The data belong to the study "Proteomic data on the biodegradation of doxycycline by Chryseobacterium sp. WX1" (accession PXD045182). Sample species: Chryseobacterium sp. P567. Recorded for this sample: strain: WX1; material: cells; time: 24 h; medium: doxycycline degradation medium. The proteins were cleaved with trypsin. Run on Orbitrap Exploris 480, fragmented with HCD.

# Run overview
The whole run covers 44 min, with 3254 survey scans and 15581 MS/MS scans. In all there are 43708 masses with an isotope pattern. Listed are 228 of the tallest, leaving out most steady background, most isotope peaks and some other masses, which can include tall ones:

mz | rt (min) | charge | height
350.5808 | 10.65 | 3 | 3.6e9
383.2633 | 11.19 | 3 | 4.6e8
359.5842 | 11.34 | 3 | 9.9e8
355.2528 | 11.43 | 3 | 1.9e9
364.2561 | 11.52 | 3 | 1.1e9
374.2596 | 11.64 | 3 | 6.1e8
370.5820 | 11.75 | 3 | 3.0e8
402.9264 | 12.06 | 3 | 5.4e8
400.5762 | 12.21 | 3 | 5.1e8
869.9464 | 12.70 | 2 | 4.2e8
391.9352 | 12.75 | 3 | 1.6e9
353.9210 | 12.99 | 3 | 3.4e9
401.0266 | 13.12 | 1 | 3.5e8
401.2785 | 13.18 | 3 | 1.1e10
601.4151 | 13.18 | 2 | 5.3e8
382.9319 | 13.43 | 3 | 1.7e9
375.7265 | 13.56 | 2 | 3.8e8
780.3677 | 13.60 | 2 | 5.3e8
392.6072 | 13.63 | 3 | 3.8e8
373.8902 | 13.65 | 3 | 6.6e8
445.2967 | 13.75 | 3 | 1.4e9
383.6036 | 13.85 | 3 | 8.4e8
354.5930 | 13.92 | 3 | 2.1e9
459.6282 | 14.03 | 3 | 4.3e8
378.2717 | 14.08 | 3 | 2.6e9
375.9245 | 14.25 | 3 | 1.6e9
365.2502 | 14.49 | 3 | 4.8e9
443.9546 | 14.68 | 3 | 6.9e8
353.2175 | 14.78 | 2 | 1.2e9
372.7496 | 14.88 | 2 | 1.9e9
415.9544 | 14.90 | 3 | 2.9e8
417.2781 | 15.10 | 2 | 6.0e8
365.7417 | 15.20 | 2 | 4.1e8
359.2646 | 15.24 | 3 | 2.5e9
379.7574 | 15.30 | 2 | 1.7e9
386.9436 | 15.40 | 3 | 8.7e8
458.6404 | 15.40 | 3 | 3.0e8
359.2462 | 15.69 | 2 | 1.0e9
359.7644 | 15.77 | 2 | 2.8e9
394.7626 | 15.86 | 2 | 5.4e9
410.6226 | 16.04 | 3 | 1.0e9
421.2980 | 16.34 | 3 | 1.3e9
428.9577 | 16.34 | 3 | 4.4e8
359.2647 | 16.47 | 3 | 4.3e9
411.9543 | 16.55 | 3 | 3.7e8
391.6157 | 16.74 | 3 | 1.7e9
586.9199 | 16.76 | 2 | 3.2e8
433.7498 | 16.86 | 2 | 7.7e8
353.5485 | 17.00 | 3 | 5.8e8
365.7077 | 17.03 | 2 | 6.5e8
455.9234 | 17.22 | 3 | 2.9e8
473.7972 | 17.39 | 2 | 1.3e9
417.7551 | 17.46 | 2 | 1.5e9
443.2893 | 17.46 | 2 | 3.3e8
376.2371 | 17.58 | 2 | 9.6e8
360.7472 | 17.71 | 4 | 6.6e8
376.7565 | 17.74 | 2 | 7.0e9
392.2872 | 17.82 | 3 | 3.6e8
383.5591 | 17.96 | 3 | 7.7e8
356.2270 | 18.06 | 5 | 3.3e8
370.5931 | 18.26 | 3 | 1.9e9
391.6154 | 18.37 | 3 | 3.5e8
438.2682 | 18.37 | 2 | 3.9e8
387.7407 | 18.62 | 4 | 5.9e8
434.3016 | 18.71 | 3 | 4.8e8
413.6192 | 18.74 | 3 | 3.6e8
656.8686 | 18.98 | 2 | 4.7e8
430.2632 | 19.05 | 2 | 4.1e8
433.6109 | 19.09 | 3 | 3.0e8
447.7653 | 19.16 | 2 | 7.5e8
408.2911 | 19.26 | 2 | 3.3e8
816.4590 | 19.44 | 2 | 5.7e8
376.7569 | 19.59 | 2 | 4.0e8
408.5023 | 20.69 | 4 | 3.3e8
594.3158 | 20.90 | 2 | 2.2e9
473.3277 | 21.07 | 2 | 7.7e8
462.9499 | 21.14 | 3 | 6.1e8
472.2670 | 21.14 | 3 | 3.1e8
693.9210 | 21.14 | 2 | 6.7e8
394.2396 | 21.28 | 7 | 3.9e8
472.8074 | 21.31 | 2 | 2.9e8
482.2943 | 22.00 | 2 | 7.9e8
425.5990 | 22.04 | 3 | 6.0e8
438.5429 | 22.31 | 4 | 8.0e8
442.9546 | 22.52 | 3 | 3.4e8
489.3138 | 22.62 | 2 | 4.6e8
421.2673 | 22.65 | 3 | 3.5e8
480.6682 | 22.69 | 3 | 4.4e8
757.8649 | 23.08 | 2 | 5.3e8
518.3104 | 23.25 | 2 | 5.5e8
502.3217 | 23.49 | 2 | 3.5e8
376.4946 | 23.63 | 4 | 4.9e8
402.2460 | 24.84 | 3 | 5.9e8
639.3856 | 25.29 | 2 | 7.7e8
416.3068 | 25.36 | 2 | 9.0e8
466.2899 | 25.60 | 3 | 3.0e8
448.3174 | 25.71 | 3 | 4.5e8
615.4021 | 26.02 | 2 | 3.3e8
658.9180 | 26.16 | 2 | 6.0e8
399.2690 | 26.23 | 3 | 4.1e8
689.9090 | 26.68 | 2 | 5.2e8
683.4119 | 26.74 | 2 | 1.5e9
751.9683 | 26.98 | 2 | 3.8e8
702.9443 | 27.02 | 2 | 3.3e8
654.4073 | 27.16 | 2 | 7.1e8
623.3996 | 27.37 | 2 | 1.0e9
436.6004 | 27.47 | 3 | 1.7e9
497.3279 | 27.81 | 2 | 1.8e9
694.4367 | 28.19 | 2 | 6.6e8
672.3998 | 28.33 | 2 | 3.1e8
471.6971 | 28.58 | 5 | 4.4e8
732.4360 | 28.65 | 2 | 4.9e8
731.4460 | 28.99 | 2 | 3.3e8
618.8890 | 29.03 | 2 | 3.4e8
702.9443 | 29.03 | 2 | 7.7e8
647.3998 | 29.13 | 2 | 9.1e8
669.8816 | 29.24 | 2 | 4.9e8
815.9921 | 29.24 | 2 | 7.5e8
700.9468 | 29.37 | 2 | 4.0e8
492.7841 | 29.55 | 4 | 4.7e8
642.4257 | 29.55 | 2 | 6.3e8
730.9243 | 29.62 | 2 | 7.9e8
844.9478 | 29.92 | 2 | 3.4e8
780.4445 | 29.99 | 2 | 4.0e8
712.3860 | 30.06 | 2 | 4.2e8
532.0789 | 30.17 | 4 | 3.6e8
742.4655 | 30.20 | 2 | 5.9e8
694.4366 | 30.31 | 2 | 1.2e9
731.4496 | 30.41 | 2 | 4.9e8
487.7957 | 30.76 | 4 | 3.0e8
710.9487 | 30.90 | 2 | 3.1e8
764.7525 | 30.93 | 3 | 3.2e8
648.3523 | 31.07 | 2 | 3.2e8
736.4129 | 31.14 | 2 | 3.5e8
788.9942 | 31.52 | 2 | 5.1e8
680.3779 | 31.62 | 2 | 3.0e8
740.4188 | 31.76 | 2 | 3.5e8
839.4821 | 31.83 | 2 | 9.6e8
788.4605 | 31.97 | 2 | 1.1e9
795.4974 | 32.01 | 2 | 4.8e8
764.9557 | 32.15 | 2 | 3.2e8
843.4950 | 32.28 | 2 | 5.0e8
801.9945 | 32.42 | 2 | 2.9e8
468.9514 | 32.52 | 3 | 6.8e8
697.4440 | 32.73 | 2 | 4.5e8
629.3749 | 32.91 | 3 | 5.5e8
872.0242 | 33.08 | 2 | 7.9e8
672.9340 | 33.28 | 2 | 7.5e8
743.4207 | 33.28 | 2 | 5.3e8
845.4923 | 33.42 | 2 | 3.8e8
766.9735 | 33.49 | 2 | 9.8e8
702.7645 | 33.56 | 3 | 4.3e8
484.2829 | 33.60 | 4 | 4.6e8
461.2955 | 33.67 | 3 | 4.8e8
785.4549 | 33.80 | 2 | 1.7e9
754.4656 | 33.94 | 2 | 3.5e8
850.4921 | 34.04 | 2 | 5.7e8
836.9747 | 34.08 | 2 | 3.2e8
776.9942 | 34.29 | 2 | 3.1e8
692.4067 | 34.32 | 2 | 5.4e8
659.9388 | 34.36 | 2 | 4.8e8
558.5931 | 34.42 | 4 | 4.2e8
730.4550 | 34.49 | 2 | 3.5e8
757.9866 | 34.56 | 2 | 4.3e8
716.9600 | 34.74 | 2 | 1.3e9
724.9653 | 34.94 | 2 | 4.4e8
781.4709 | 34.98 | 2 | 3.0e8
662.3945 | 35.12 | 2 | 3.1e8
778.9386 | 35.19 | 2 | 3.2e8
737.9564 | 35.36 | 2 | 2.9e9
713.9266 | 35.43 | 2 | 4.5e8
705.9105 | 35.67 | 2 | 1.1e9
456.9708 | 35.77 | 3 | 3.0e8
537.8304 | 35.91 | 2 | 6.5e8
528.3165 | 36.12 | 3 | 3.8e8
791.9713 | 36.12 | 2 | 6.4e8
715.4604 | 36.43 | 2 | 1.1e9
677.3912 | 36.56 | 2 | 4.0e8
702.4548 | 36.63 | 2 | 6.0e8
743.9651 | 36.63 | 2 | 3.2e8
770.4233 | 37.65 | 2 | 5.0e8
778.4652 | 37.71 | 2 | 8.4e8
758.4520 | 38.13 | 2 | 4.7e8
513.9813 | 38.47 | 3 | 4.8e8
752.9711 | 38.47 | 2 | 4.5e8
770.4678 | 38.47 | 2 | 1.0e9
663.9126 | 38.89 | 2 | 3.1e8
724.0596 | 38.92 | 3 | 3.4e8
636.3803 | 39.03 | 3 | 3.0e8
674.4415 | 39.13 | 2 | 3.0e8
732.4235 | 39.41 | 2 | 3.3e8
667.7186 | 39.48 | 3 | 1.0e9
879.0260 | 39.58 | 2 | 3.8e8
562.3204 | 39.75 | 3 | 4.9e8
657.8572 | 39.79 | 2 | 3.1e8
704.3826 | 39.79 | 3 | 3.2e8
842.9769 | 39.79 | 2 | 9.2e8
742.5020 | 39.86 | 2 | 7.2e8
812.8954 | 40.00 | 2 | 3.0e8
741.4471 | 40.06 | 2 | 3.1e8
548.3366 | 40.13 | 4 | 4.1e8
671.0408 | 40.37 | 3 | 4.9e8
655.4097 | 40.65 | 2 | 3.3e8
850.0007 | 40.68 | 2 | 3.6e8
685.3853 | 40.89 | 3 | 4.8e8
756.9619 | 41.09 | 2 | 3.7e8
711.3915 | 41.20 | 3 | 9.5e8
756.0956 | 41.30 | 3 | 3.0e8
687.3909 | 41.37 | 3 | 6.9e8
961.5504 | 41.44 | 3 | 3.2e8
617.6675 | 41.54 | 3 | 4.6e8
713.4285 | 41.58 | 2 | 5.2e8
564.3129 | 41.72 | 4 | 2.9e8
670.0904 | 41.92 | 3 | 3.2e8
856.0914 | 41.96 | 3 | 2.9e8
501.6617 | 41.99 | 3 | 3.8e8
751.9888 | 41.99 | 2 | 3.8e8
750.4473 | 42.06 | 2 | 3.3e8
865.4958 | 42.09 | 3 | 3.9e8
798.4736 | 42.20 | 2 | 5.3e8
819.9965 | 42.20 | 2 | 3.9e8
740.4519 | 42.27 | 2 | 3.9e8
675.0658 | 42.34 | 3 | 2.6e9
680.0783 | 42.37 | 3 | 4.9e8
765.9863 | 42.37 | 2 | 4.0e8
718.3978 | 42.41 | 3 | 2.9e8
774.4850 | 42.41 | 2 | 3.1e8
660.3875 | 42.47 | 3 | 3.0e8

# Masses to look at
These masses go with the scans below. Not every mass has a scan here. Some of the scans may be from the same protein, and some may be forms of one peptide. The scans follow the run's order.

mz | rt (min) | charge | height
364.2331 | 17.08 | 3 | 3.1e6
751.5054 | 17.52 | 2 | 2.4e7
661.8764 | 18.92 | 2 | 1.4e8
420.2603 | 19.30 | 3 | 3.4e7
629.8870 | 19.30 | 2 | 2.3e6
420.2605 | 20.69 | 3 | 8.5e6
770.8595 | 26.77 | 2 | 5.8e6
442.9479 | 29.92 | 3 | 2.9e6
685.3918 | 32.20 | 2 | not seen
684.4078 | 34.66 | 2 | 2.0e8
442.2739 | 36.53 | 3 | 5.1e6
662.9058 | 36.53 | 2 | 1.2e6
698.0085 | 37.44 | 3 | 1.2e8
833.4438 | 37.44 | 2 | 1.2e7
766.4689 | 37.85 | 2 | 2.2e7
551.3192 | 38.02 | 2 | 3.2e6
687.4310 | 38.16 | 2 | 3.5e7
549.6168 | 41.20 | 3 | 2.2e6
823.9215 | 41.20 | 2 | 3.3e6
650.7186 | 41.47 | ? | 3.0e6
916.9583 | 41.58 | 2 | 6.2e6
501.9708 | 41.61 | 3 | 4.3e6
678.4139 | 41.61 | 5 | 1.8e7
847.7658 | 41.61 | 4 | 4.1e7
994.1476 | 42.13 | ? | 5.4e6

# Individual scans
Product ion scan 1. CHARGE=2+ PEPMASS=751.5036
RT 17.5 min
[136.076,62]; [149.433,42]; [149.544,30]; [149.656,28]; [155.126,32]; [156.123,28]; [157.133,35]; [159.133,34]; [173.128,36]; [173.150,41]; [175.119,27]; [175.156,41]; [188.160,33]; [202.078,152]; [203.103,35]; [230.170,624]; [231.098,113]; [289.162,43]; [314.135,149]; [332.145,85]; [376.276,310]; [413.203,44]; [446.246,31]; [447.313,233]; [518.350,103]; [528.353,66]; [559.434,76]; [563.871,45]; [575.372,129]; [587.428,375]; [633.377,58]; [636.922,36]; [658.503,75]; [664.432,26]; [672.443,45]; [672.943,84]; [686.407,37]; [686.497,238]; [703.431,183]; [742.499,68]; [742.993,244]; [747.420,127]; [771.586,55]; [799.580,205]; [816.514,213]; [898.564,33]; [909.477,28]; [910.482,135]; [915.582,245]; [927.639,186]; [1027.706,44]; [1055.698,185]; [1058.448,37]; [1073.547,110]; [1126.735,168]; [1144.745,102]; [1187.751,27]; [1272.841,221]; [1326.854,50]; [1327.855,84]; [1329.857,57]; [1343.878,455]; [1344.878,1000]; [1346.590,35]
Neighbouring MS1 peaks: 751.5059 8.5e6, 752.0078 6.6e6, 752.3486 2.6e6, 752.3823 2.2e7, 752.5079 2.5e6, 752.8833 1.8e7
Likeliest peptide: [+229.1629]-K[+229.1629]VIQQAK[+229.1629] [strong, 95%]
Protein: Biopolymer transporter ExbD (EU348_01925, A0A411DI18, Chryseobacterium indologenes)
Peaks accounted for:
* 230.170 = whole tag
* 587.428 = b1
* 376.276 = y1
* 915.582 = y6
* 742.993 = precursor-NH3++
* 686.497 = b2
* 447.313 = y2
* 816.514 = y5
* 799.580 = b3
* 927.639 = b4
* 1055.698 = b5
* 703.431 = y4
* 1126.735 = b6
* 575.372 = y3
* 559.434 = a1
* 658.503 = a2
* 742.499 = precursor-H2O++
* 528.353 = b5++
* 771.586 = a3
* 563.871 = b6++
* 1027.706 = a5
* 686.407 = y4-NH3
* 898.564 = y6-NH3

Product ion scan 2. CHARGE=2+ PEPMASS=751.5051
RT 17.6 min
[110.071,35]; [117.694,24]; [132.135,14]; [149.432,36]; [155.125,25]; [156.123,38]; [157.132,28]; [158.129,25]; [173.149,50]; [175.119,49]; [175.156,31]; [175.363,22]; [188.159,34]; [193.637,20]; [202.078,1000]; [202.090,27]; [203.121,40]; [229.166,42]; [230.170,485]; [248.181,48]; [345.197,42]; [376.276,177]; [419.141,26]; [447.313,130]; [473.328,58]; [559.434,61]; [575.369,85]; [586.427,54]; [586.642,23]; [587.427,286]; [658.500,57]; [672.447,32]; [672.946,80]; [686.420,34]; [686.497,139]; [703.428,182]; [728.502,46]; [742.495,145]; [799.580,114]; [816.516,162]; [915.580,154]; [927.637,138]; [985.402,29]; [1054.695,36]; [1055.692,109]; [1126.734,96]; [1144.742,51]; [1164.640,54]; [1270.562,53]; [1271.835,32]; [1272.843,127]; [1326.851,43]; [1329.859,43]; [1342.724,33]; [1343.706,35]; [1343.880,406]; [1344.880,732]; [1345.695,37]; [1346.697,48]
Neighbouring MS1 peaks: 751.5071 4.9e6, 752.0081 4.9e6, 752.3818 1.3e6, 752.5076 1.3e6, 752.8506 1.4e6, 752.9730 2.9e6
The same precursor as scan 1 and at about the same time. The peaks in common include scan 1's b5, b6, y1, y2, y3, y4, y5 and y6.
Likeliest peptide: [+229.1629]-K[+229.1629]VIQQAK[+229.1629] [strong, 90%]
Protein: Biopolymer transporter ExbD (EU348_01925, A0A411DI18, Chryseobacterium indologenes)
Peaks accounted for:
* 230.170 = whole tag
* 587.427 = b1
* 703.428 = y4
* 376.276 = y1
* 816.516 = y5
* 915.580 = y6
* 742.495 = precursor-H2O++
* 686.497 = b2
* 927.637 = b4
* 447.313 = y2
* 799.580 = b3
* 1055.692 = b5
* 1126.734 = b6
* 575.369 = y3
* 559.434 = a1
* 658.500 = a2

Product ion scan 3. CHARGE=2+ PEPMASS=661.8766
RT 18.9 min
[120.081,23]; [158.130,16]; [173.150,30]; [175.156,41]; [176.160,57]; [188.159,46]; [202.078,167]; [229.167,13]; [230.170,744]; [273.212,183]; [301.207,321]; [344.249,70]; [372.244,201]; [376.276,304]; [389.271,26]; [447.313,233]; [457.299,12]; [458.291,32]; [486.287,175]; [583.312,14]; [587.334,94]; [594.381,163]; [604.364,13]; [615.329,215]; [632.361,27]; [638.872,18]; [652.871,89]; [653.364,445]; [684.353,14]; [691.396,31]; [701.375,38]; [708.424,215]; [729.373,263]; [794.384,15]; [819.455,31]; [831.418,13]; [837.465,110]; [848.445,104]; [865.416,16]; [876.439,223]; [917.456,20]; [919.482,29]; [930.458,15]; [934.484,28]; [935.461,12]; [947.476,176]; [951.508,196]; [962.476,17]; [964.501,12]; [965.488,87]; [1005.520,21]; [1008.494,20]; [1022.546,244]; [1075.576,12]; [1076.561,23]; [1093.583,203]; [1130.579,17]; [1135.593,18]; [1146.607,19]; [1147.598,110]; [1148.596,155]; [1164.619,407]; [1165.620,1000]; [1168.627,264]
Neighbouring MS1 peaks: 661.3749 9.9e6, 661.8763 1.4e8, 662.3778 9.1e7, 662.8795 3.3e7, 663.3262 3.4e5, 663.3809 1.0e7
Likeliest peptide: [+229.1629]-AANENFAK[+229.1629] [very strong, 99%]
Protein: Outer membrane protein assembly factor BamD (bamD, A0A411DPC5, Chryseobacterium indologenes)
Peaks accounted for:
* 230.170 = whole tag
* 653.364 = precursor-NH3++
* 301.207 = b1
* 376.276 = y1
* 729.373 = b5
* 1022.546 = y7
* 447.313 = y2
* 876.439 = b6
* 615.329 = b4
* 708.424 = y4
* 372.244 = b2
* 951.508 = y6
* 273.212 = a1
* 947.476 = b7
* 486.287 = b3
* 594.381 = y3
* 837.465 = y5
* 848.445 = a6
* 587.334 = a4
* 652.871 = precursor-H2O++
* 344.249 = a2
* 701.375 = a5
* 458.291 = a3
* 819.455 = y5-H2O
* 691.396 = y4-NH3
* 919.482 = a7
* 934.484 = y6-NH3
* 120.081 = immonium F
* 1005.520 = y7-NH3
* 930.458 = b7-NH3

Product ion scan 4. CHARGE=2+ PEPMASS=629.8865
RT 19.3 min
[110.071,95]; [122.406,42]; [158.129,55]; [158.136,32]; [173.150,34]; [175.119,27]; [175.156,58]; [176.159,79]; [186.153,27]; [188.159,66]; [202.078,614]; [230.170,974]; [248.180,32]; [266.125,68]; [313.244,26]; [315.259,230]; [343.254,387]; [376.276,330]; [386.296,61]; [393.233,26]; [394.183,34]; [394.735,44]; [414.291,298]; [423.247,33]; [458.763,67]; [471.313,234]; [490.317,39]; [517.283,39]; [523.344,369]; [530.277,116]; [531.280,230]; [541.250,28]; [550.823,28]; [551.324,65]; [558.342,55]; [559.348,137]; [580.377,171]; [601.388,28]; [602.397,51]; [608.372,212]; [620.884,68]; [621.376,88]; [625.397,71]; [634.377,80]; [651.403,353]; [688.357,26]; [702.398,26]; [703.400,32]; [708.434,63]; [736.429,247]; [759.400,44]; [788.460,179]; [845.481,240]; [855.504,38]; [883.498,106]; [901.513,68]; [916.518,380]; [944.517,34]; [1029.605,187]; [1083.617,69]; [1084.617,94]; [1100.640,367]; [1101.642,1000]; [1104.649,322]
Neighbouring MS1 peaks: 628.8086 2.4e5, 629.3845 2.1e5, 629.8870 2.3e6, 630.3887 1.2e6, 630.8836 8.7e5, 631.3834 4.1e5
Likeliest peptide: [+229.1629]-LAGHQFK[+229.1629] [very strong, 99%]
Protein: Outer membrane protein assembly factor BamD (bamD, A0A411DPC5, Chryseobacterium indologenes)
Peaks accounted for:
* 230.170 = whole tag
* 343.254 = b1
* 916.518 = y6
* 523.344 = y2
* 651.403 = y3
* 376.276 = y1
* 414.291 = b2
* 736.429 = b5
* 845.481 = y5
* 471.313 = b3
* 315.259 = a1
* 608.372 = b4
* 788.460 = y4
* 580.377 = a4
* 883.498 = b6
* 110.071 = immonium H
* 621.376 = precursor-NH3++
* 634.377 = y3-NH3
* 620.884 = precursor-H2O++
* 266.125 = internal HQ
* 458.763 = y6++
* 708.434 = a5
* 386.296 = a2
* 394.735 = y4++
* 855.504 = a6
* 394.183 = internal AGHQ
* 423.247 = y5++

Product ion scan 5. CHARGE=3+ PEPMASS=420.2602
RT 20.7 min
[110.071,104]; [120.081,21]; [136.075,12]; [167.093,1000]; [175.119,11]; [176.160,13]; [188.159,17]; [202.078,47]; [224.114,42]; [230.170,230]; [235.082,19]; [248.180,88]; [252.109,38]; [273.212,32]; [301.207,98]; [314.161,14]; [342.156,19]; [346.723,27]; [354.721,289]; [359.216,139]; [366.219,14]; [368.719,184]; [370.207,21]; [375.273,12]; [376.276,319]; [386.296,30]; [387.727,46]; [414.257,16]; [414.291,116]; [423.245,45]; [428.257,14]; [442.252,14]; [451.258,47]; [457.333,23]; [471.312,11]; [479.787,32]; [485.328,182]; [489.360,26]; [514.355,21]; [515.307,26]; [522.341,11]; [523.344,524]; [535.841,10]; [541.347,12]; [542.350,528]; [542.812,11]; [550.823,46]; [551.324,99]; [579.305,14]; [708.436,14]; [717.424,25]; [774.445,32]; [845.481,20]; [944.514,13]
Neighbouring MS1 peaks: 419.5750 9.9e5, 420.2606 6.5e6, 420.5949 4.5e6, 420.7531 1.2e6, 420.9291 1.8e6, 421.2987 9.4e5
Same neutral mass as scan 4, at another charge. Shared peaks include scan 4's b2, b3, y1, y2, y5 and y5++.
Likeliest peptide: [+229.1629]-LAGHQFK[+229.1629] [moderate, 75%]; other [very weak, 25%]
Protein: Outer membrane protein assembly factor BamD (bamD, A0A411DPC5, Chryseobacterium indologenes), if the peptide is right
Peaks accounted for:
* 523.344 = y2
* 376.276 = y1
* 230.170 = whole tag
* 368.719 = b5++
* 414.291 = b2
* 110.071 = immonium H
* 423.245 = y5++
* 386.296 = a2
* 120.081 = immonium F
* 845.481 = y5
* 414.257 = precursor-H2O+++
* 442.252 = b6++
* 471.312 = b3

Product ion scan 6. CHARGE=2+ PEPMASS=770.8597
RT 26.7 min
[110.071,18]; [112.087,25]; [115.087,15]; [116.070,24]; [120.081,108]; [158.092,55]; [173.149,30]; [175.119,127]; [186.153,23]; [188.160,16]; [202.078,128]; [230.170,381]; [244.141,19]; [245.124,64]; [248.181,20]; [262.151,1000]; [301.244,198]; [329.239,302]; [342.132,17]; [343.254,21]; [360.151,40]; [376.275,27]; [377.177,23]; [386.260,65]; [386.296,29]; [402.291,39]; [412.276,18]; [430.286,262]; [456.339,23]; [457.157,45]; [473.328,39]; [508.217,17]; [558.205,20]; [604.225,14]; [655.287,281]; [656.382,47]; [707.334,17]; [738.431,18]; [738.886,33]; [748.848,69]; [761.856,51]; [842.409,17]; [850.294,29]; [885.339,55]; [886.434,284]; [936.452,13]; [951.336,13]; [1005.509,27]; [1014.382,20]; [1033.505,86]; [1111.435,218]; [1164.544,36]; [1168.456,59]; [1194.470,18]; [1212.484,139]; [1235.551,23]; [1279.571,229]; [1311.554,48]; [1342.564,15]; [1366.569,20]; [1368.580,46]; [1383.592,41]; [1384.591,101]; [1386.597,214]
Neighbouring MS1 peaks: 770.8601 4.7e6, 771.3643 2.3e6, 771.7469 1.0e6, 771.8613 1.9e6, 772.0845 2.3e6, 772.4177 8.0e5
Likeliest peptide: [+229.1629]-VTPEDDFMDSR [very strong, 99%]
Protein: Homogentisate 1,2-dioxygenase (AOB46_15965, A0A0N0ZU84, Chryseobacterium indologenes)
Peaks accounted for:
* 262.151 = y2
* 230.170 = whole tag
* 329.239 = b1
* 886.434 = b6
* 655.287 = y5
* 430.286 = b2
* 1279.571 = b9
* 1111.435 = y9
* 301.244 = a1
* 1212.484 = y10
* 175.119 = y1
* 120.081 = immonium F
* 1033.505 = b7
* 245.124 = y2-NH3
* 885.339 = y7
* 158.092 = y1-NH3
* 761.856 = precursor-H2O++
* 656.382 = b4
* 457.157 = internal PEDD
* 360.151 = y3-NH3
* 402.291 = a2
* 1164.544 = b8
* 1005.509 = a7
* 112.087 = immonium R-NH3
* 377.177 = y3
* 1014.382 = y8
* 244.141 = y2-H2O
* 412.276 = b2-H2O
* 1194.470 = y10-H2O
* 508.217 = y4
* 342.132 = internal PED
* 604.225 = internal PEDDF

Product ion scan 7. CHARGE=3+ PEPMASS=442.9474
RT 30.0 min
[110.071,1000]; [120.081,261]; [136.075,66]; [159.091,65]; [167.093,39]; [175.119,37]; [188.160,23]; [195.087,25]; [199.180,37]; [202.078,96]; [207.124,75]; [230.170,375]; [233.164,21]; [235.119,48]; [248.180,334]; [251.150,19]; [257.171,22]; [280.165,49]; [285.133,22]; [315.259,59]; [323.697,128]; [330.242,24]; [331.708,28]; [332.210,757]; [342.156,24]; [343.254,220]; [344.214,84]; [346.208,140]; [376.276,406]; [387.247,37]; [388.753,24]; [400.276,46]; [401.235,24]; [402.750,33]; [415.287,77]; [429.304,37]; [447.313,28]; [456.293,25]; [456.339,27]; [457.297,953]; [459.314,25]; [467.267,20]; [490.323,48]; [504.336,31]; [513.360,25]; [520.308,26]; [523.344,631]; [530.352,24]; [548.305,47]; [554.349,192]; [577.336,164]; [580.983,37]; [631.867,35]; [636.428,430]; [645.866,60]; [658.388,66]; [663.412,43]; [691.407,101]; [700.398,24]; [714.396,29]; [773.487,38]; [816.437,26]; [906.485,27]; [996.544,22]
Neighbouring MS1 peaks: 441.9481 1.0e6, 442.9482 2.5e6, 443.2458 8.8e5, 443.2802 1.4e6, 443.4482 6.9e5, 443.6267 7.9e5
Likeliest peptide: [+229.1629]-LNPHLFK[+229.1629] [very strong, 99%]
Protein: Histidine kinase (EU348_16100, A0A411DQG4, Chryseobacterium indologenes)
Peaks accounted for:
* 110.071 = immonium H
* 457.297 = b2
* 523.344 = y2
* 636.428 = y3
* 376.276 = y1
* 230.170 = whole tag
* 120.081 = immonium F
* 343.254 = b1
* 554.349 = b3
* 346.208 = b4++
* 691.407 = b4
* 207.124 = internal PH-CO
* 315.259 = a1
* 235.119 = internal PH
* 663.412 = a4
* 773.487 = y4
* 387.247 = y4++
* 429.304 = a2
* 402.750 = b5++
* 251.150 = internal HL

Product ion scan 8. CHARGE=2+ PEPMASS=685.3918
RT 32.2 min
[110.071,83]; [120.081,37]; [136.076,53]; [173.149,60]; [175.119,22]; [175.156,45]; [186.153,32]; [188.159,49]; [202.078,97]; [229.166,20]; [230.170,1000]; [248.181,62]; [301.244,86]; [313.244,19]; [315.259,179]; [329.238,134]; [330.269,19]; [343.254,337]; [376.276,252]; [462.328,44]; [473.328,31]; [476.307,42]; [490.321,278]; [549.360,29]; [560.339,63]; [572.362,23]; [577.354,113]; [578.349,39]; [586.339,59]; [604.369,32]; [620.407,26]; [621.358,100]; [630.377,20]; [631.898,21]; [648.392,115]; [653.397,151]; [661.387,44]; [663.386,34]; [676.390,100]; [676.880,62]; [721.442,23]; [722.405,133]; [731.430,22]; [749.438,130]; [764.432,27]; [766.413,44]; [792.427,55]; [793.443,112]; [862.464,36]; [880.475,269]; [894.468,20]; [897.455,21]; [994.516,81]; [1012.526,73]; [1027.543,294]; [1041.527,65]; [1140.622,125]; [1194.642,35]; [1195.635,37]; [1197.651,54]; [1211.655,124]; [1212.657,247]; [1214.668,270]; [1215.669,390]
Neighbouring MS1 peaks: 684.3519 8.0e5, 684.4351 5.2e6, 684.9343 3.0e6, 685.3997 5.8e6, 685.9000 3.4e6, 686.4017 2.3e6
Likeliest peptide: [+229.1629]-LFSATMNK[+229.1629] [strong, 90%]
Protein: DEAD/DEAH box helicase (EU348_16960, A0A411DR08, Chryseobacterium indologenes)
Peaks accounted for:
* 230.170 = whole tag
* 343.254 = b1
* 1027.543 = y7
* 490.321 = b2
* 880.475 = b6
* 376.276 = y1
* 315.259 = a1
* 722.405 = y4
* 749.438 = b5
* 648.392 = b4
* 577.354 = b3
* 793.443 = y5
* 621.358 = y3
* 676.390 = precursor-H2O++
* 994.516 = b7
* 676.880 = precursor-NH3++
* 462.328 = a2
* 120.081 = immonium F
* 862.464 = b6-H2O
* 549.360 = a3
* 721.442 = a5
* 731.430 = b5-H2O
* 630.377 = b4-H2O

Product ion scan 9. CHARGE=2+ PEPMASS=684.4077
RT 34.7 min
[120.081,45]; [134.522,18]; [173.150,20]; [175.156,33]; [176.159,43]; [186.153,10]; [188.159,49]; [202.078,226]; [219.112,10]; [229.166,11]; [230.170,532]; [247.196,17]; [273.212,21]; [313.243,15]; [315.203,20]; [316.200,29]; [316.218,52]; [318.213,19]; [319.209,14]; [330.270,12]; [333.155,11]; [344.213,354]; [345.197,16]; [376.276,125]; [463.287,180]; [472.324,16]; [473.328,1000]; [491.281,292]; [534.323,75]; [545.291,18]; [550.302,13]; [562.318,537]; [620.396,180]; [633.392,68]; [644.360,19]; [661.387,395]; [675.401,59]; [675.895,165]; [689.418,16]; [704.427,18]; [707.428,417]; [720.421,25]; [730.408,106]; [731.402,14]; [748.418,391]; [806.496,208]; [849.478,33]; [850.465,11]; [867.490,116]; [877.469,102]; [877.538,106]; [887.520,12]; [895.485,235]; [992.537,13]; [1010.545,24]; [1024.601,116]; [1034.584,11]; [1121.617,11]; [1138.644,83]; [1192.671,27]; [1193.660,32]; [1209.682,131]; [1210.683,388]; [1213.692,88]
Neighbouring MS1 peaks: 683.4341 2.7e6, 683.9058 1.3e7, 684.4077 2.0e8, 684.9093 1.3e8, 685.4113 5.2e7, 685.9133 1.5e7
Likeliest peptide: [+229.1629]-NFAVSFPK[+229.1629] [very strong, 99%]
Protein: Outer membrane protein assembly factor BamD (bamD, A0A411DPC5, Chryseobacterium indologenes)
Peaks accounted for:
* 473.328 = y2
* 562.318 = b3
* 230.170 = whole tag
* 707.428 = y4
* 661.387 = b4
* 748.418 = b5
* 344.213 = b1
* 491.281 = b2
* 895.485 = b6
* 806.496 = y5
* 463.287 = a2
* 620.396 = y3
* 675.895 = precursor-NH3++
* 376.276 = y1
* 867.490 = a6
* 1024.601 = y7
* 730.408 = b5-H2O
* 877.538 = y6
* 877.469 = b6-H2O
* 534.323 = a3
* 633.392 = a4
* 675.401 = precursor-H2O++
* 316.218 = a1
* 120.081 = immonium F
* 720.421 = a5
* 644.360 = b4-NH3
* 545.291 = b3-NH3
* 689.418 = y4-H2O
* 992.537 = b7
* 219.112 = internal FA

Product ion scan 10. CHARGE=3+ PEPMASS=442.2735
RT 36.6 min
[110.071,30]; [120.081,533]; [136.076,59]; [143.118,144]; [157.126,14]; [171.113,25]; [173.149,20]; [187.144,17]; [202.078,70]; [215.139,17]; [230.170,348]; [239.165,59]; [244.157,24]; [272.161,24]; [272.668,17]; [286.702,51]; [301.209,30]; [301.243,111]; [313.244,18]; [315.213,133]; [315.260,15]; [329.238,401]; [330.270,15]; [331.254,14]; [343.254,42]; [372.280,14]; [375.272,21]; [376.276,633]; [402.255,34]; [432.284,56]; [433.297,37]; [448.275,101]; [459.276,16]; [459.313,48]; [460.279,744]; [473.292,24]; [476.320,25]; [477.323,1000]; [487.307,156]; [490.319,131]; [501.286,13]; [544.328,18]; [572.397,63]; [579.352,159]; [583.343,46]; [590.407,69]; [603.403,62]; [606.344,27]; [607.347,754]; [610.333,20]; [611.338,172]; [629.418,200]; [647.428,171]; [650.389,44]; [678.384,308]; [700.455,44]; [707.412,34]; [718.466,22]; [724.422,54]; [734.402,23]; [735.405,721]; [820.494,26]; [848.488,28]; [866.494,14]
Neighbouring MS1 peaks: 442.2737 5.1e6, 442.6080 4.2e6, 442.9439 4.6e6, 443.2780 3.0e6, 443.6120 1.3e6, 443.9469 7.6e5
Likeliest peptide: [+229.1629]-VMFAGLTK[+229.1629] [very strong, 99%]
Protein: Pseudouridine synthase (EU348_10845, A0A411DU56, Chryseobacterium indologenes)
Peaks accounted for:
* 477.323 = y2
* 607.347 = b3
* 460.279 = b2
* 735.405 = b5
* 376.276 = y1
* 120.081 = immonium F
* 329.238 = b1
* 230.170 = whole tag
* 678.384 = b4
* 629.418 = y4-H2O
* 647.428 = y4
* 579.352 = a3
* 143.118 = internal GL-CO
* 315.213 = y4-H2O++
* 301.243 = a1
* 590.407 = y3
* 572.397 = y3-H2O
* 239.165 = y2++
* 432.284 = a2
* 286.702 = y3-H2O++
* 459.313 = y2-H2O
* 700.455 = y5-H2O
* 650.389 = a4
* 707.412 = a5
* 848.488 = b6
* 820.494 = a6
* 171.113 = internal GL
* 272.161 = internal GLT
* 718.466 = y5
* 215.139 = internal LT
* 187.144 = internal LT-CO

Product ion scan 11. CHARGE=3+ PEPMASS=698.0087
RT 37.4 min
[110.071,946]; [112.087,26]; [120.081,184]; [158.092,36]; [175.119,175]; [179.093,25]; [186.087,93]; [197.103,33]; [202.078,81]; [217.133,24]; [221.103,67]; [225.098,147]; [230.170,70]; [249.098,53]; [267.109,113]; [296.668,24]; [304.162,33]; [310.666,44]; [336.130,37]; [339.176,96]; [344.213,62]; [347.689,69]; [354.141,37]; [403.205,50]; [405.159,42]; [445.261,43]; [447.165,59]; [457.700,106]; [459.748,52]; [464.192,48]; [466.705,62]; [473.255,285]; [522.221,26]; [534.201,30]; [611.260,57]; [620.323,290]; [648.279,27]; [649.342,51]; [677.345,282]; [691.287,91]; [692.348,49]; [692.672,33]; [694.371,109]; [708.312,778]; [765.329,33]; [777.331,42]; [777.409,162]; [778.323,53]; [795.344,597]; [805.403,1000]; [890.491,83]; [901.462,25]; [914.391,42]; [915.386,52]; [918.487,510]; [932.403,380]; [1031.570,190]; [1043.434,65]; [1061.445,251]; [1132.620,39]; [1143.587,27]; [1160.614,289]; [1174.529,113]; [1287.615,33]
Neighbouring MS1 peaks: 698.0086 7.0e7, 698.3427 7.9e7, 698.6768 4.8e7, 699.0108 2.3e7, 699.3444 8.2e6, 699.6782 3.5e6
Likeliest peptide: [+229.1629]-NEFGQLLEHSPFC[+57.0215]ER [very strong, 99%]
Protein: Homogentisate 1,2-dioxygenase (AOB46_15965, A0A0N0ZU84, Chryseobacterium indologenes)
Peaks accounted for:
* 805.403 = b5
* 110.071 = immonium H
* 708.312 = y5
* 795.344 = y6
* 918.487 = b6
* 932.403 = y7
* 620.323 = b3
* 1160.614 = b8
* 473.255 = b2
* 677.345 = b4
* 1061.445 = y8
* 1031.570 = b7
* 120.081 = immonium F
* 175.119 = y1
* 777.409 = a5
* 225.098 = internal HS
* 267.109 = internal EH
* 1174.529 = y9
* 457.700 = y7-H2O++
* 186.087 = internal GQ
* 691.287 = y5-NH3
* 890.491 = a6
* 230.170 = whole tag
* 1043.434 = y8-H2O
* 344.213 = b1
* 466.705 = y7++
* 447.165 = y3-NH3
* 611.260 = y4
* 249.098 = internal EH-H2O
* 778.323 = y6-NH3
* 649.342 = b9++
* 464.192 = y3
* 445.261 = a2
* 777.331 = y6-H2O
* 914.391 = y7-H2O
* 405.159 = internal PFC[+57.0215]
* 1132.620 = a8
* 336.130 = internal EHS-H2O
* 354.141 = internal EHS
* 158.092 = y1-NH3
* 304.162 = y2
* 1287.615 = y10
* 197.103 = internal HS-CO
* 534.201 = internal PFC[+57.0215]E
* 1143.587 = b8-NH3
* 522.221 = y8-H2O++
* 112.087 = immonium R-NH3
* 901.462 = b6-NH3

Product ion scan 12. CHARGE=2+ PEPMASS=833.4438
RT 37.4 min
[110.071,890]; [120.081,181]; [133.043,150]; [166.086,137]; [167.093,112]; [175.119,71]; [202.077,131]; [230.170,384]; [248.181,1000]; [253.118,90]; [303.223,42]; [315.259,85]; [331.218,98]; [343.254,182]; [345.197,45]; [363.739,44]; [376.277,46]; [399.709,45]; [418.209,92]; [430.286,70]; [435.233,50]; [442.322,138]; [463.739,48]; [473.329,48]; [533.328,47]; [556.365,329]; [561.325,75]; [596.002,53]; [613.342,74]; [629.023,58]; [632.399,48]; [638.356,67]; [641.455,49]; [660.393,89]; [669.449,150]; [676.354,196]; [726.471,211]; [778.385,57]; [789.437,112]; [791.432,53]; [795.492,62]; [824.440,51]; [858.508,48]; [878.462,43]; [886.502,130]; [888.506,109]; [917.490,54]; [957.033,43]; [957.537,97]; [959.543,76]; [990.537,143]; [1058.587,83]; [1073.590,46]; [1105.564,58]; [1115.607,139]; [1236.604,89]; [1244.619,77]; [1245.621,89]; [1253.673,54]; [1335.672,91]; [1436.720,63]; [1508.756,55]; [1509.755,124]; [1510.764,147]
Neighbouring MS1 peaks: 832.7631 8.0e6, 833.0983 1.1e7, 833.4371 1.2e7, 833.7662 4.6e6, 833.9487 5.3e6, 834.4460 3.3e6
Likeliest peptide: [+229.1629]-TVMDLVANASPYR [very strong, 99%]
Protein: Pseudouridine synthase (EU348_10845, A0A411DU56, Chryseobacterium indologenes)
Peaks accounted for:
* 230.170 = whole tag
* 676.354 = b4
* 990.537 = y9
* 789.437 = b5
* 888.506 = b6
* 331.218 = b1
* 418.209 = y3-NH3
* 1335.672 = y12
* 1236.604 = y11
* 959.543 = b7
* 561.325 = b3
* 175.119 = y1
* 430.286 = b2
* 1105.564 = y10
* 778.385 = y7
* 824.440 = precursor-H2O++
* 435.233 = y3
* 533.328 = a3
* 1073.590 = b8
* 303.223 = a1

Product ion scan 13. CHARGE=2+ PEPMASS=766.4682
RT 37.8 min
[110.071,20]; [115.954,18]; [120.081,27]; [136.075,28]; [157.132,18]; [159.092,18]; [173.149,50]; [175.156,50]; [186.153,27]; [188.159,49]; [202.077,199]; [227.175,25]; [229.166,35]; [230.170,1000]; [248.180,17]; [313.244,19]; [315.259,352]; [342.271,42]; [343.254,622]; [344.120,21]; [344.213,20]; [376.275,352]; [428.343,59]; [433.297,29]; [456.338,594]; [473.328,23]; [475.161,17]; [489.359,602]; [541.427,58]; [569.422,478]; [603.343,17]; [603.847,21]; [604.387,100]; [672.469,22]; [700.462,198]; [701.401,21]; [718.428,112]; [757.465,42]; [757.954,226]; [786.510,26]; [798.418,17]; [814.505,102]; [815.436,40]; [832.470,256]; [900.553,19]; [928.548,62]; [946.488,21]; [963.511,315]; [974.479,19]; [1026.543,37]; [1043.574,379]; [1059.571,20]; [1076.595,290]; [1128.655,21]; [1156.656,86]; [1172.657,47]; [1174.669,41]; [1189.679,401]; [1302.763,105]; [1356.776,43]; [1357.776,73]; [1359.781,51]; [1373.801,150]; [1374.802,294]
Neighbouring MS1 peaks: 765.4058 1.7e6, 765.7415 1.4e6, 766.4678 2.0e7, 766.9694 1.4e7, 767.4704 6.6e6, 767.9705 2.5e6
Likeliest peptide: [+229.1629]-ILLMNNDLK[+229.1629] [very strong, 99%]
Protein: Homogentisate 1,2-dioxygenase (AOB46_15965, A0A0N0ZU84, Chryseobacterium indologenes)
Peaks accounted for:
* 230.170 = whole tag
* 343.254 = b1
* 489.359 = y2
* 456.338 = b2
* 569.422 = b3
* 1189.679 = y8
* 1043.574 = b7
* 315.259 = a1
* 376.275 = y1
* 963.511 = y6
* 1076.595 = y7
* 832.470 = y5
* 757.954 = precursor-NH3++
* 700.462 = b4
* 718.428 = y4
* 814.505 = b5
* 604.387 = y3
* 1156.656 = b8
* 928.548 = b6
* 428.343 = a2
* 541.427 = a3
* 1172.657 = y8-NH3
* 757.465 = precursor-H2O++
* 1026.543 = b7-NH3
* 786.510 = a5
* 227.175 = internal LL
* 672.469 = a4
* 946.488 = y6-NH3
* 344.120 = internal NND
* 701.401 = y4-NH3
* 1059.571 = y7-NH3
* 900.553 = a6
* 475.161 = internal MNND

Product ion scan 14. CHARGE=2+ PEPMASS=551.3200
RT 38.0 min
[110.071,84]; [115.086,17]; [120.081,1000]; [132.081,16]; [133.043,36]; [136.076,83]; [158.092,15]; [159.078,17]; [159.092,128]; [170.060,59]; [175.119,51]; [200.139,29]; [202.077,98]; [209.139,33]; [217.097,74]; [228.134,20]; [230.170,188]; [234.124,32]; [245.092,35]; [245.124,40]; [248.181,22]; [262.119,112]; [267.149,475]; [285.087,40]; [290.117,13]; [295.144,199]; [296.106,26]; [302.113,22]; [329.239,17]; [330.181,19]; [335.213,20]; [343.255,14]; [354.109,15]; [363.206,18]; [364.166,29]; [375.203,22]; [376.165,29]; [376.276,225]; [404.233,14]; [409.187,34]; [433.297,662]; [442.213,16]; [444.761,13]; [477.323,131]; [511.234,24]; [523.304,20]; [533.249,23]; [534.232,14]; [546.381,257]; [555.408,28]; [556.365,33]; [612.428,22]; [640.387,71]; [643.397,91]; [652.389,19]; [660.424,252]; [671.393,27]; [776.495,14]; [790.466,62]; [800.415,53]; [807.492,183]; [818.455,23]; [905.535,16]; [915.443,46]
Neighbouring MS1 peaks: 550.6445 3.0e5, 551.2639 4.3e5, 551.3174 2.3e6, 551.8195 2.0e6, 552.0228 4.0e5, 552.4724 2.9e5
Likeliest peptide: FFFNLGK[+229.1629] [very strong, 98%]
Protein: DEAD/DEAH box helicase (EU348_16960, A0A411DR08, Chryseobacterium indologenes)
Peaks accounted for:
* 120.081 = immonium F
* 433.297 = y2
* 267.149 = a2
* 546.381 = y3
* 660.424 = y4
* 376.276 = y1
* 295.144 = b2
* 230.170 = whole tag
* 807.492 = y5
* 262.119 = internal FN
* 643.397 = y4-NH3
* 790.466 = y5-NH3
* 409.187 = internal FFN
* 234.124 = internal FN-CO
* 200.139 = internal NL-CO
* 375.203 = internal FNL
* 228.134 = internal NL
* 442.213 = b3

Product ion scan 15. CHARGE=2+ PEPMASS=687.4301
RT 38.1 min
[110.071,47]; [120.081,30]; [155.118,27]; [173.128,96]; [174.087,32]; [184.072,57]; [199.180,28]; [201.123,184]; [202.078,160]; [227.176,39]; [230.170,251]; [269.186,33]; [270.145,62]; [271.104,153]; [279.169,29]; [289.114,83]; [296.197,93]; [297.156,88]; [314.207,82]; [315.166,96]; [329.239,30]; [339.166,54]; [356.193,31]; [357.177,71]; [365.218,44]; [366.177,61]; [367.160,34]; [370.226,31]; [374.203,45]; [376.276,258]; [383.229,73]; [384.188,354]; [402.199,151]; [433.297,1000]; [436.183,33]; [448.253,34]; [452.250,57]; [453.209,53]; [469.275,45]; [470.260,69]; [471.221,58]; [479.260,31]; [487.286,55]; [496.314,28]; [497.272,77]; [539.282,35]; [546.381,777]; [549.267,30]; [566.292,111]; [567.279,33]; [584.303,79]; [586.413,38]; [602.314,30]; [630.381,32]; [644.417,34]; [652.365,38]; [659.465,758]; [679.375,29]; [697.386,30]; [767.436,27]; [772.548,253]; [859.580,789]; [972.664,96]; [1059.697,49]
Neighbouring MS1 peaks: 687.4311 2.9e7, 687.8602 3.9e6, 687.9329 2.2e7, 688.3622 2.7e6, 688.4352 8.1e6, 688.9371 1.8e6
Likeliest peptide: LSNSISILLGK[+229.1629] [weak, 50%]; LSNSISLLLGK[+229.1629] [weak, 50%]
The I/L forms fit the peaks equally well.
Protein: Biopolymer transporter ExbD (EU348_01925, A0A411DI18, Chryseobacterium indologenes)
Peaks accounted for under the best match:
* 433.297 = y2
* 859.580 = y6
* 546.381 = y3
* 659.465 = y4
* 384.188 = b4-H2O
* 376.276 = y1
* 772.548 = y5
* 230.170 = whole tag
* 201.123 = b2
* 271.104 = internal SNS-H2O
* 402.199 = b4
* 972.664 = y7
* 173.128 = a2
* 315.166 = b3
* 296.197 = internal ISI-H2O
* 297.156 = b3-H2O
* 289.114 = internal SNS
* 314.207 = internal ISI
* 584.303 = b6-H2O
* 497.272 = b5-H2O
* 1059.697 = y8
* 374.203 = a4
* 227.176 = internal IL
* 697.386 = b7-H2O
* 602.314 = b6
* 199.180 = internal IL-CO

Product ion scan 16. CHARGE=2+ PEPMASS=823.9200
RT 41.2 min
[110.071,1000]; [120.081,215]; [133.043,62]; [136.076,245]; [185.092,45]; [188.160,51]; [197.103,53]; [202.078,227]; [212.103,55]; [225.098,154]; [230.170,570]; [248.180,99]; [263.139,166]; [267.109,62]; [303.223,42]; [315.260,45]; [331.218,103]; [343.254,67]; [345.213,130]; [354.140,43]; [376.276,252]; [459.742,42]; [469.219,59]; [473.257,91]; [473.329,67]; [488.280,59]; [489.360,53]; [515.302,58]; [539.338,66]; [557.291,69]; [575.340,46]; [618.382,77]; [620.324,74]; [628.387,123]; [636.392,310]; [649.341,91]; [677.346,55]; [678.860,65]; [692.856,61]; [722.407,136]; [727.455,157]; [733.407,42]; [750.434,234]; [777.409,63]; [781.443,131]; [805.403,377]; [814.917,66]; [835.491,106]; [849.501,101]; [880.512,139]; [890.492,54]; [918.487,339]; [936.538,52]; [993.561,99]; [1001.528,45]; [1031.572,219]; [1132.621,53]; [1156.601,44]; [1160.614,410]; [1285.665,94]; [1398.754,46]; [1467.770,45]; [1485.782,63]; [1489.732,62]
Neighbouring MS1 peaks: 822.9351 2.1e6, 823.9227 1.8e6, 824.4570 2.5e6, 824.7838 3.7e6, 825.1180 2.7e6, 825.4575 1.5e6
Against scan 11, the neutral mass is about 445.18 Da lighter. Recurring here: scan 11's b2, b3, b4, b5, b6, b7, b8 and b9++. Shifted by that mass: that scan's y5 to 263.139 (y2 here).
Likeliest peptide: [+229.1629]-NEFGQLLEHSPF [very strong, 99%]
Protein: Homogentisate 1,2-dioxygenase (AOB46_15965, A0A0N0ZU84, Chryseobacterium indologenes)
Peaks accounted for:
* 110.071 = immonium H
* 230.170 = whole tag
* 1160.614 = b8
* 805.403 = b5
* 918.487 = b6
* 1031.572 = b7
* 120.081 = immonium F
* 263.139 = y2
* 649.341 = b9++
* 473.257 = b2
* 620.324 = b3
* 814.917 = precursor-H2O++
* 777.409 = a5
* 692.856 = b10++
* 469.219 = y4-H2O
* 677.346 = b4
* 890.492 = a6
* 1132.621 = a8
* 354.140 = internal EHS

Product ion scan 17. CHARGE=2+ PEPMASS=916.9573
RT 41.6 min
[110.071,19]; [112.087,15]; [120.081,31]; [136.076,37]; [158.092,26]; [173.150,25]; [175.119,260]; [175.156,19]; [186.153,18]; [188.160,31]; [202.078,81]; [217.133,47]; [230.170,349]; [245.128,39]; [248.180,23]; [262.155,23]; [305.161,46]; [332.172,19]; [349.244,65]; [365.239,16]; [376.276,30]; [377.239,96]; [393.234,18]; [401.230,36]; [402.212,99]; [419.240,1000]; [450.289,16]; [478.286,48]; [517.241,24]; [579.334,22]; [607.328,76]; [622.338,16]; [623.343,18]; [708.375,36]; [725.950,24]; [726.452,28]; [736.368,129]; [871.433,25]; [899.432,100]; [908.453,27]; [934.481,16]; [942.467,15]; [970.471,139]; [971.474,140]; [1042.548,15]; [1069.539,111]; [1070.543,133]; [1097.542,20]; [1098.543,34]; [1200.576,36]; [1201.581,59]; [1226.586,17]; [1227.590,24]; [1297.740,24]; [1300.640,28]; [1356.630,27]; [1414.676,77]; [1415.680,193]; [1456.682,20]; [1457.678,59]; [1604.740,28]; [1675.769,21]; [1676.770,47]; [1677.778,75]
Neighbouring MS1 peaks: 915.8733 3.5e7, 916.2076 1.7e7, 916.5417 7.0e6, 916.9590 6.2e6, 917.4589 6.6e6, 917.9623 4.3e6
Likeliest peptide: [+229.1629]-FTEEYAVMVDPFR [very strong, 99%]
Protein: Homogentisate 1,2-dioxygenase (AOB46_15965, A0A0N0ZU84, Chryseobacterium indologenes)
Peaks accounted for:
* 419.240 = y3
* 230.170 = whole tag
* 175.119 = y1
* 971.474 = b6 13C
* 970.471 = b6
* 1070.543 = b7 13C
* 736.368 = b4
* 1069.539 = b7
* 899.432 = b5
* 402.212 = y3-NH3
* 377.239 = b1
* 1414.676 = b10
* 607.328 = b3
* 349.244 = a1
* 478.286 = b2
* 217.133 = internal PF-CO
* 305.161 = y2-NH3
* 245.128 = internal PF
* 136.076 = immonium Y
* 708.375 = a4
* 1200.576 = b8
* 401.230 = y3-H2O
* 120.081 = immonium F
* 158.092 = y1-NH3
* 871.433 = a5
* 1227.590 = y10 13C
* 517.241 = y4-NH3
* 579.334 = a3
* 1097.542 = y9
* 1456.682 = y12
* 1226.586 = y10
* 450.289 = a2
* 934.481 = y8
* 112.087 = immonium R-NH3

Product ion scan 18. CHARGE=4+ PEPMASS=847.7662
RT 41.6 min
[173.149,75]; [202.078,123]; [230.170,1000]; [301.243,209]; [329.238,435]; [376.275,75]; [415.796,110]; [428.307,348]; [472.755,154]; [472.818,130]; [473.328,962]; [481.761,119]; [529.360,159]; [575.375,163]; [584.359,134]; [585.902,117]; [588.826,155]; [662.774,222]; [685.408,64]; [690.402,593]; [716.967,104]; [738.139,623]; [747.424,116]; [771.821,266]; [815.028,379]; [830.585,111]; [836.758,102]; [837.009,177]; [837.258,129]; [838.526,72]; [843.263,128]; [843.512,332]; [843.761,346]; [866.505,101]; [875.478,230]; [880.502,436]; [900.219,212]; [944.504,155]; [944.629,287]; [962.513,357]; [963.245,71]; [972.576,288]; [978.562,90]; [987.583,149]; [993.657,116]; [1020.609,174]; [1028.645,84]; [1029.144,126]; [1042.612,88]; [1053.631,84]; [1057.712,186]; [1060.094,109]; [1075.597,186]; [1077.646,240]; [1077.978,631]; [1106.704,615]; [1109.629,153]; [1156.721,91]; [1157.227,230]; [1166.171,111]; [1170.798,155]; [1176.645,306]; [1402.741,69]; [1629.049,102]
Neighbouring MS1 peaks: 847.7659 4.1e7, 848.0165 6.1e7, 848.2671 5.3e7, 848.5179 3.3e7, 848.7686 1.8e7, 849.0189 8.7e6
Likeliest peptide: [+229.1629]-VVFDGQSITPEK[+229.1629]PVYVLLNK[+229.1629]PK[+229.1629] [very strong, 99%]
Protein: Pseudouridine synthase (EU348_10845, A0A411DU56, Chryseobacterium indologenes)
Peaks accounted for:
* 230.170 = whole tag
* 473.328 = y2
* 738.139 = y13+++
* 1106.704 = y13++
* 690.402 = b4
* 880.502 = b12++
* 329.238 = b1
* 815.028 = y10++
* 962.513 = b7
* 428.307 = b2
* 843.761 = precursor-NH3++++ 13C
* 843.512 = precursor-NH3++++
* 1176.645 = b9
* 972.576 = b20+++
* 944.629 = y4
* 771.821 = y14+++
* 1157.227 = y14++
* 875.478 = b6
* 662.774 = y11+++
* 900.219 = y18+++
* 301.243 = a1
* 1075.597 = b8
* 1057.712 = y5
* 1020.609 = y21+++
* 575.375 = b3
* 529.360 = y5++
* 944.504 = b7-H2O
* 1170.798 = y6
* 1109.629 = b16++
* 987.583 = y20+++
* 584.359 = internal PEK[+229.1629]
* 472.818 = y4++
* 843.263 = precursor-H2O++++
* 585.902 = y6++
* 993.657 = y11++
* 747.424 = b5
* 1166.171 = b17++
* 830.585 = y3
* 415.796 = y3++
* 1060.094 = b15++
* 716.967 = y8++
* 1629.049 = y10
* 978.562 = b14++
* 376.275 = y1
* 838.526 = y16+++
* 1402.741 = b11
* 685.408 = internal TPEK[+229.1629]

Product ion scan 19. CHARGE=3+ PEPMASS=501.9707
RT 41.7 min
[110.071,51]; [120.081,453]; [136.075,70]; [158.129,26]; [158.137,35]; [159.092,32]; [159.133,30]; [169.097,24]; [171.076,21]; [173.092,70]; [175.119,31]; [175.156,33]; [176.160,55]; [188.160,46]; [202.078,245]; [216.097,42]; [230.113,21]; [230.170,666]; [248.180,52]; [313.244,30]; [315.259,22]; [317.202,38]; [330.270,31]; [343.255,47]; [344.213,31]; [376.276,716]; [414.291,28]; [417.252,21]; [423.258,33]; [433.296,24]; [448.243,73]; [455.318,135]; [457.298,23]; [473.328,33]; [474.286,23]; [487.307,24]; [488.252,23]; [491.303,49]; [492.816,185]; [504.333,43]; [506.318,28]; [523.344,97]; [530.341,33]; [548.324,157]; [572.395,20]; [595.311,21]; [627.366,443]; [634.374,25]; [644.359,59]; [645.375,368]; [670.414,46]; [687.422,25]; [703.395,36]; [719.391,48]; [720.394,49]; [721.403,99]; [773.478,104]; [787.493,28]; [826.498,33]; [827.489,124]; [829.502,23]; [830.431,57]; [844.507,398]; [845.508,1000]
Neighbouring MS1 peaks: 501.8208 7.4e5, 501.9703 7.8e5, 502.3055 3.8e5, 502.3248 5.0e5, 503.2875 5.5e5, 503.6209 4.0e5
Likeliest peptide: none found

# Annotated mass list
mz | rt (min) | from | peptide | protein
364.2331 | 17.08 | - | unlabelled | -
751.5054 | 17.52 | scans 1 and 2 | [+229.1629]-K[+229.1629]VIQQAK[+229.1629] | Biopolymer transporter ExbD (A0A411DI18)
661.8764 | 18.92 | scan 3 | [+229.1629]-AANENFAK[+229.1629] | bamD
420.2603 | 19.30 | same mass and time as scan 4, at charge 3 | [+229.1629]-LAGHQFK[+229.1629] | bamD
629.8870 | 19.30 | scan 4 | [+229.1629]-LAGHQFK[+229.1629] | bamD
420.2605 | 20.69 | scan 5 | [+229.1629]-LAGHQFK[+229.1629] (uncertain) | bamD, if the peptide is right
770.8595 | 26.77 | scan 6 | [+229.1629]-VTPEDDFMDSR | Homogentisate 1,2-dioxygenase (A0A0N0ZU84)
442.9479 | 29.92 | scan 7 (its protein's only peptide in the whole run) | [+229.1629]-LNPHLFK[+229.1629] | Histidine kinase (A0A411DQG4) (rests on one peptide)
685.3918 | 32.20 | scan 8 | [+229.1629]-LFSATMNK[+229.1629] | DEAD/DEAH box helicase (A0A411DR08)
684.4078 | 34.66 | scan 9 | [+229.1629]-NFAVSFPK[+229.1629] | bamD
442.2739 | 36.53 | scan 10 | [+229.1629]-VMFAGLTK[+229.1629] | Pseudouridine synthase (A0A411DU56)
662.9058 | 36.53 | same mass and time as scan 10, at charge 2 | [+229.1629]-VMFAGLTK[+229.1629] | Pseudouridine synthase (A0A411DU56)
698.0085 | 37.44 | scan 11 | [+229.1629]-NEFGQLLEHSPFC[+57.0215]ER | Homogentisate 1,2-dioxygenase (A0A0N0ZU84)
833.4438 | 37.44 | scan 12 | [+229.1629]-TVMDLVANASPYR | Pseudouridine synthase (A0A411DU56)
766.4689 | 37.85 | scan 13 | [+229.1629]-ILLMNNDLK[+229.1629] | Homogentisate 1,2-dioxygenase (A0A0N0ZU84)
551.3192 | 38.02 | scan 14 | FFFNLGK[+229.1629] | DEAD/DEAH box helicase (A0A411DR08)
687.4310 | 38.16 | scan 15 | LSNSISILLGK[+229.1629] (I or L uncertain) | Biopolymer transporter ExbD (A0A411DI18)
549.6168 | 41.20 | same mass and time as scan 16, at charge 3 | [+229.1629]-NEFGQLLEHSPF | Homogentisate 1,2-dioxygenase (A0A0N0ZU84)
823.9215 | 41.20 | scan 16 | [+229.1629]-NEFGQLLEHSPF | Homogentisate 1,2-dioxygenase (A0A0N0ZU84)
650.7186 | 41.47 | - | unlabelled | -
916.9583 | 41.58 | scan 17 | [+229.1629]-FTEEYAVMVDPFR | Homogentisate 1,2-dioxygenase (A0A0N0ZU84)
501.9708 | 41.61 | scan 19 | unlabelled | -
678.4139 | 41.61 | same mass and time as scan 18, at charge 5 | [+229.1629]-VVFDGQSITPEK[+229.1629]PVYVLLNK[+229.1629]PK[+229.1629] | Pseudouridine synthase (A0A411DU56)
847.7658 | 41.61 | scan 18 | [+229.1629]-VVFDGQSITPEK[+229.1629]PVYVLLNK[+229.1629]PK[+229.1629] | Pseudouridine synthase (A0A411DU56)
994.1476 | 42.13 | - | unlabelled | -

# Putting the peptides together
- Scans 1, 2 and 15: 2 peptides of Biopolymer transporter ExbD (EU348_01925, A0A411DI18, Chryseobacterium indologenes). These scans cover residues 75-85 and 116-122 of its 189 residues.
- Scans 3, 4 and 9: 3 peptides of Outer membrane protein assembly factor BamD (bamD, A0A411DPC5, Chryseobacterium indologenes). These scans cover residues 36-43 and 85-99 of its 331 residues. Scan 5 may belong here too.
- Scans 6, 11, 13, 16 and 17: 5 peptides of Homogentisate 1,2-dioxygenase (AOB46_15965, A0A0N0ZU84, Chryseobacterium indologenes). These scans cover residues 80-90, 92-100, 183-197 and 349-361 of its 395 residues.
- Scans 8 and 14: 2 peptides of DEAD/DEAH box helicase (EU348_16960, A0A411DR08, Chryseobacterium indologenes). These scans cover residues 182-189 and 489-495 of its 565 residues.
- Scans 10, 12 and 18: 3 peptides of Pseudouridine synthase (EU348_10845, A0A411DU56, Chryseobacterium indologenes). These scans cover residues 118-139, 153-165 and 275-282 of its 304 residues.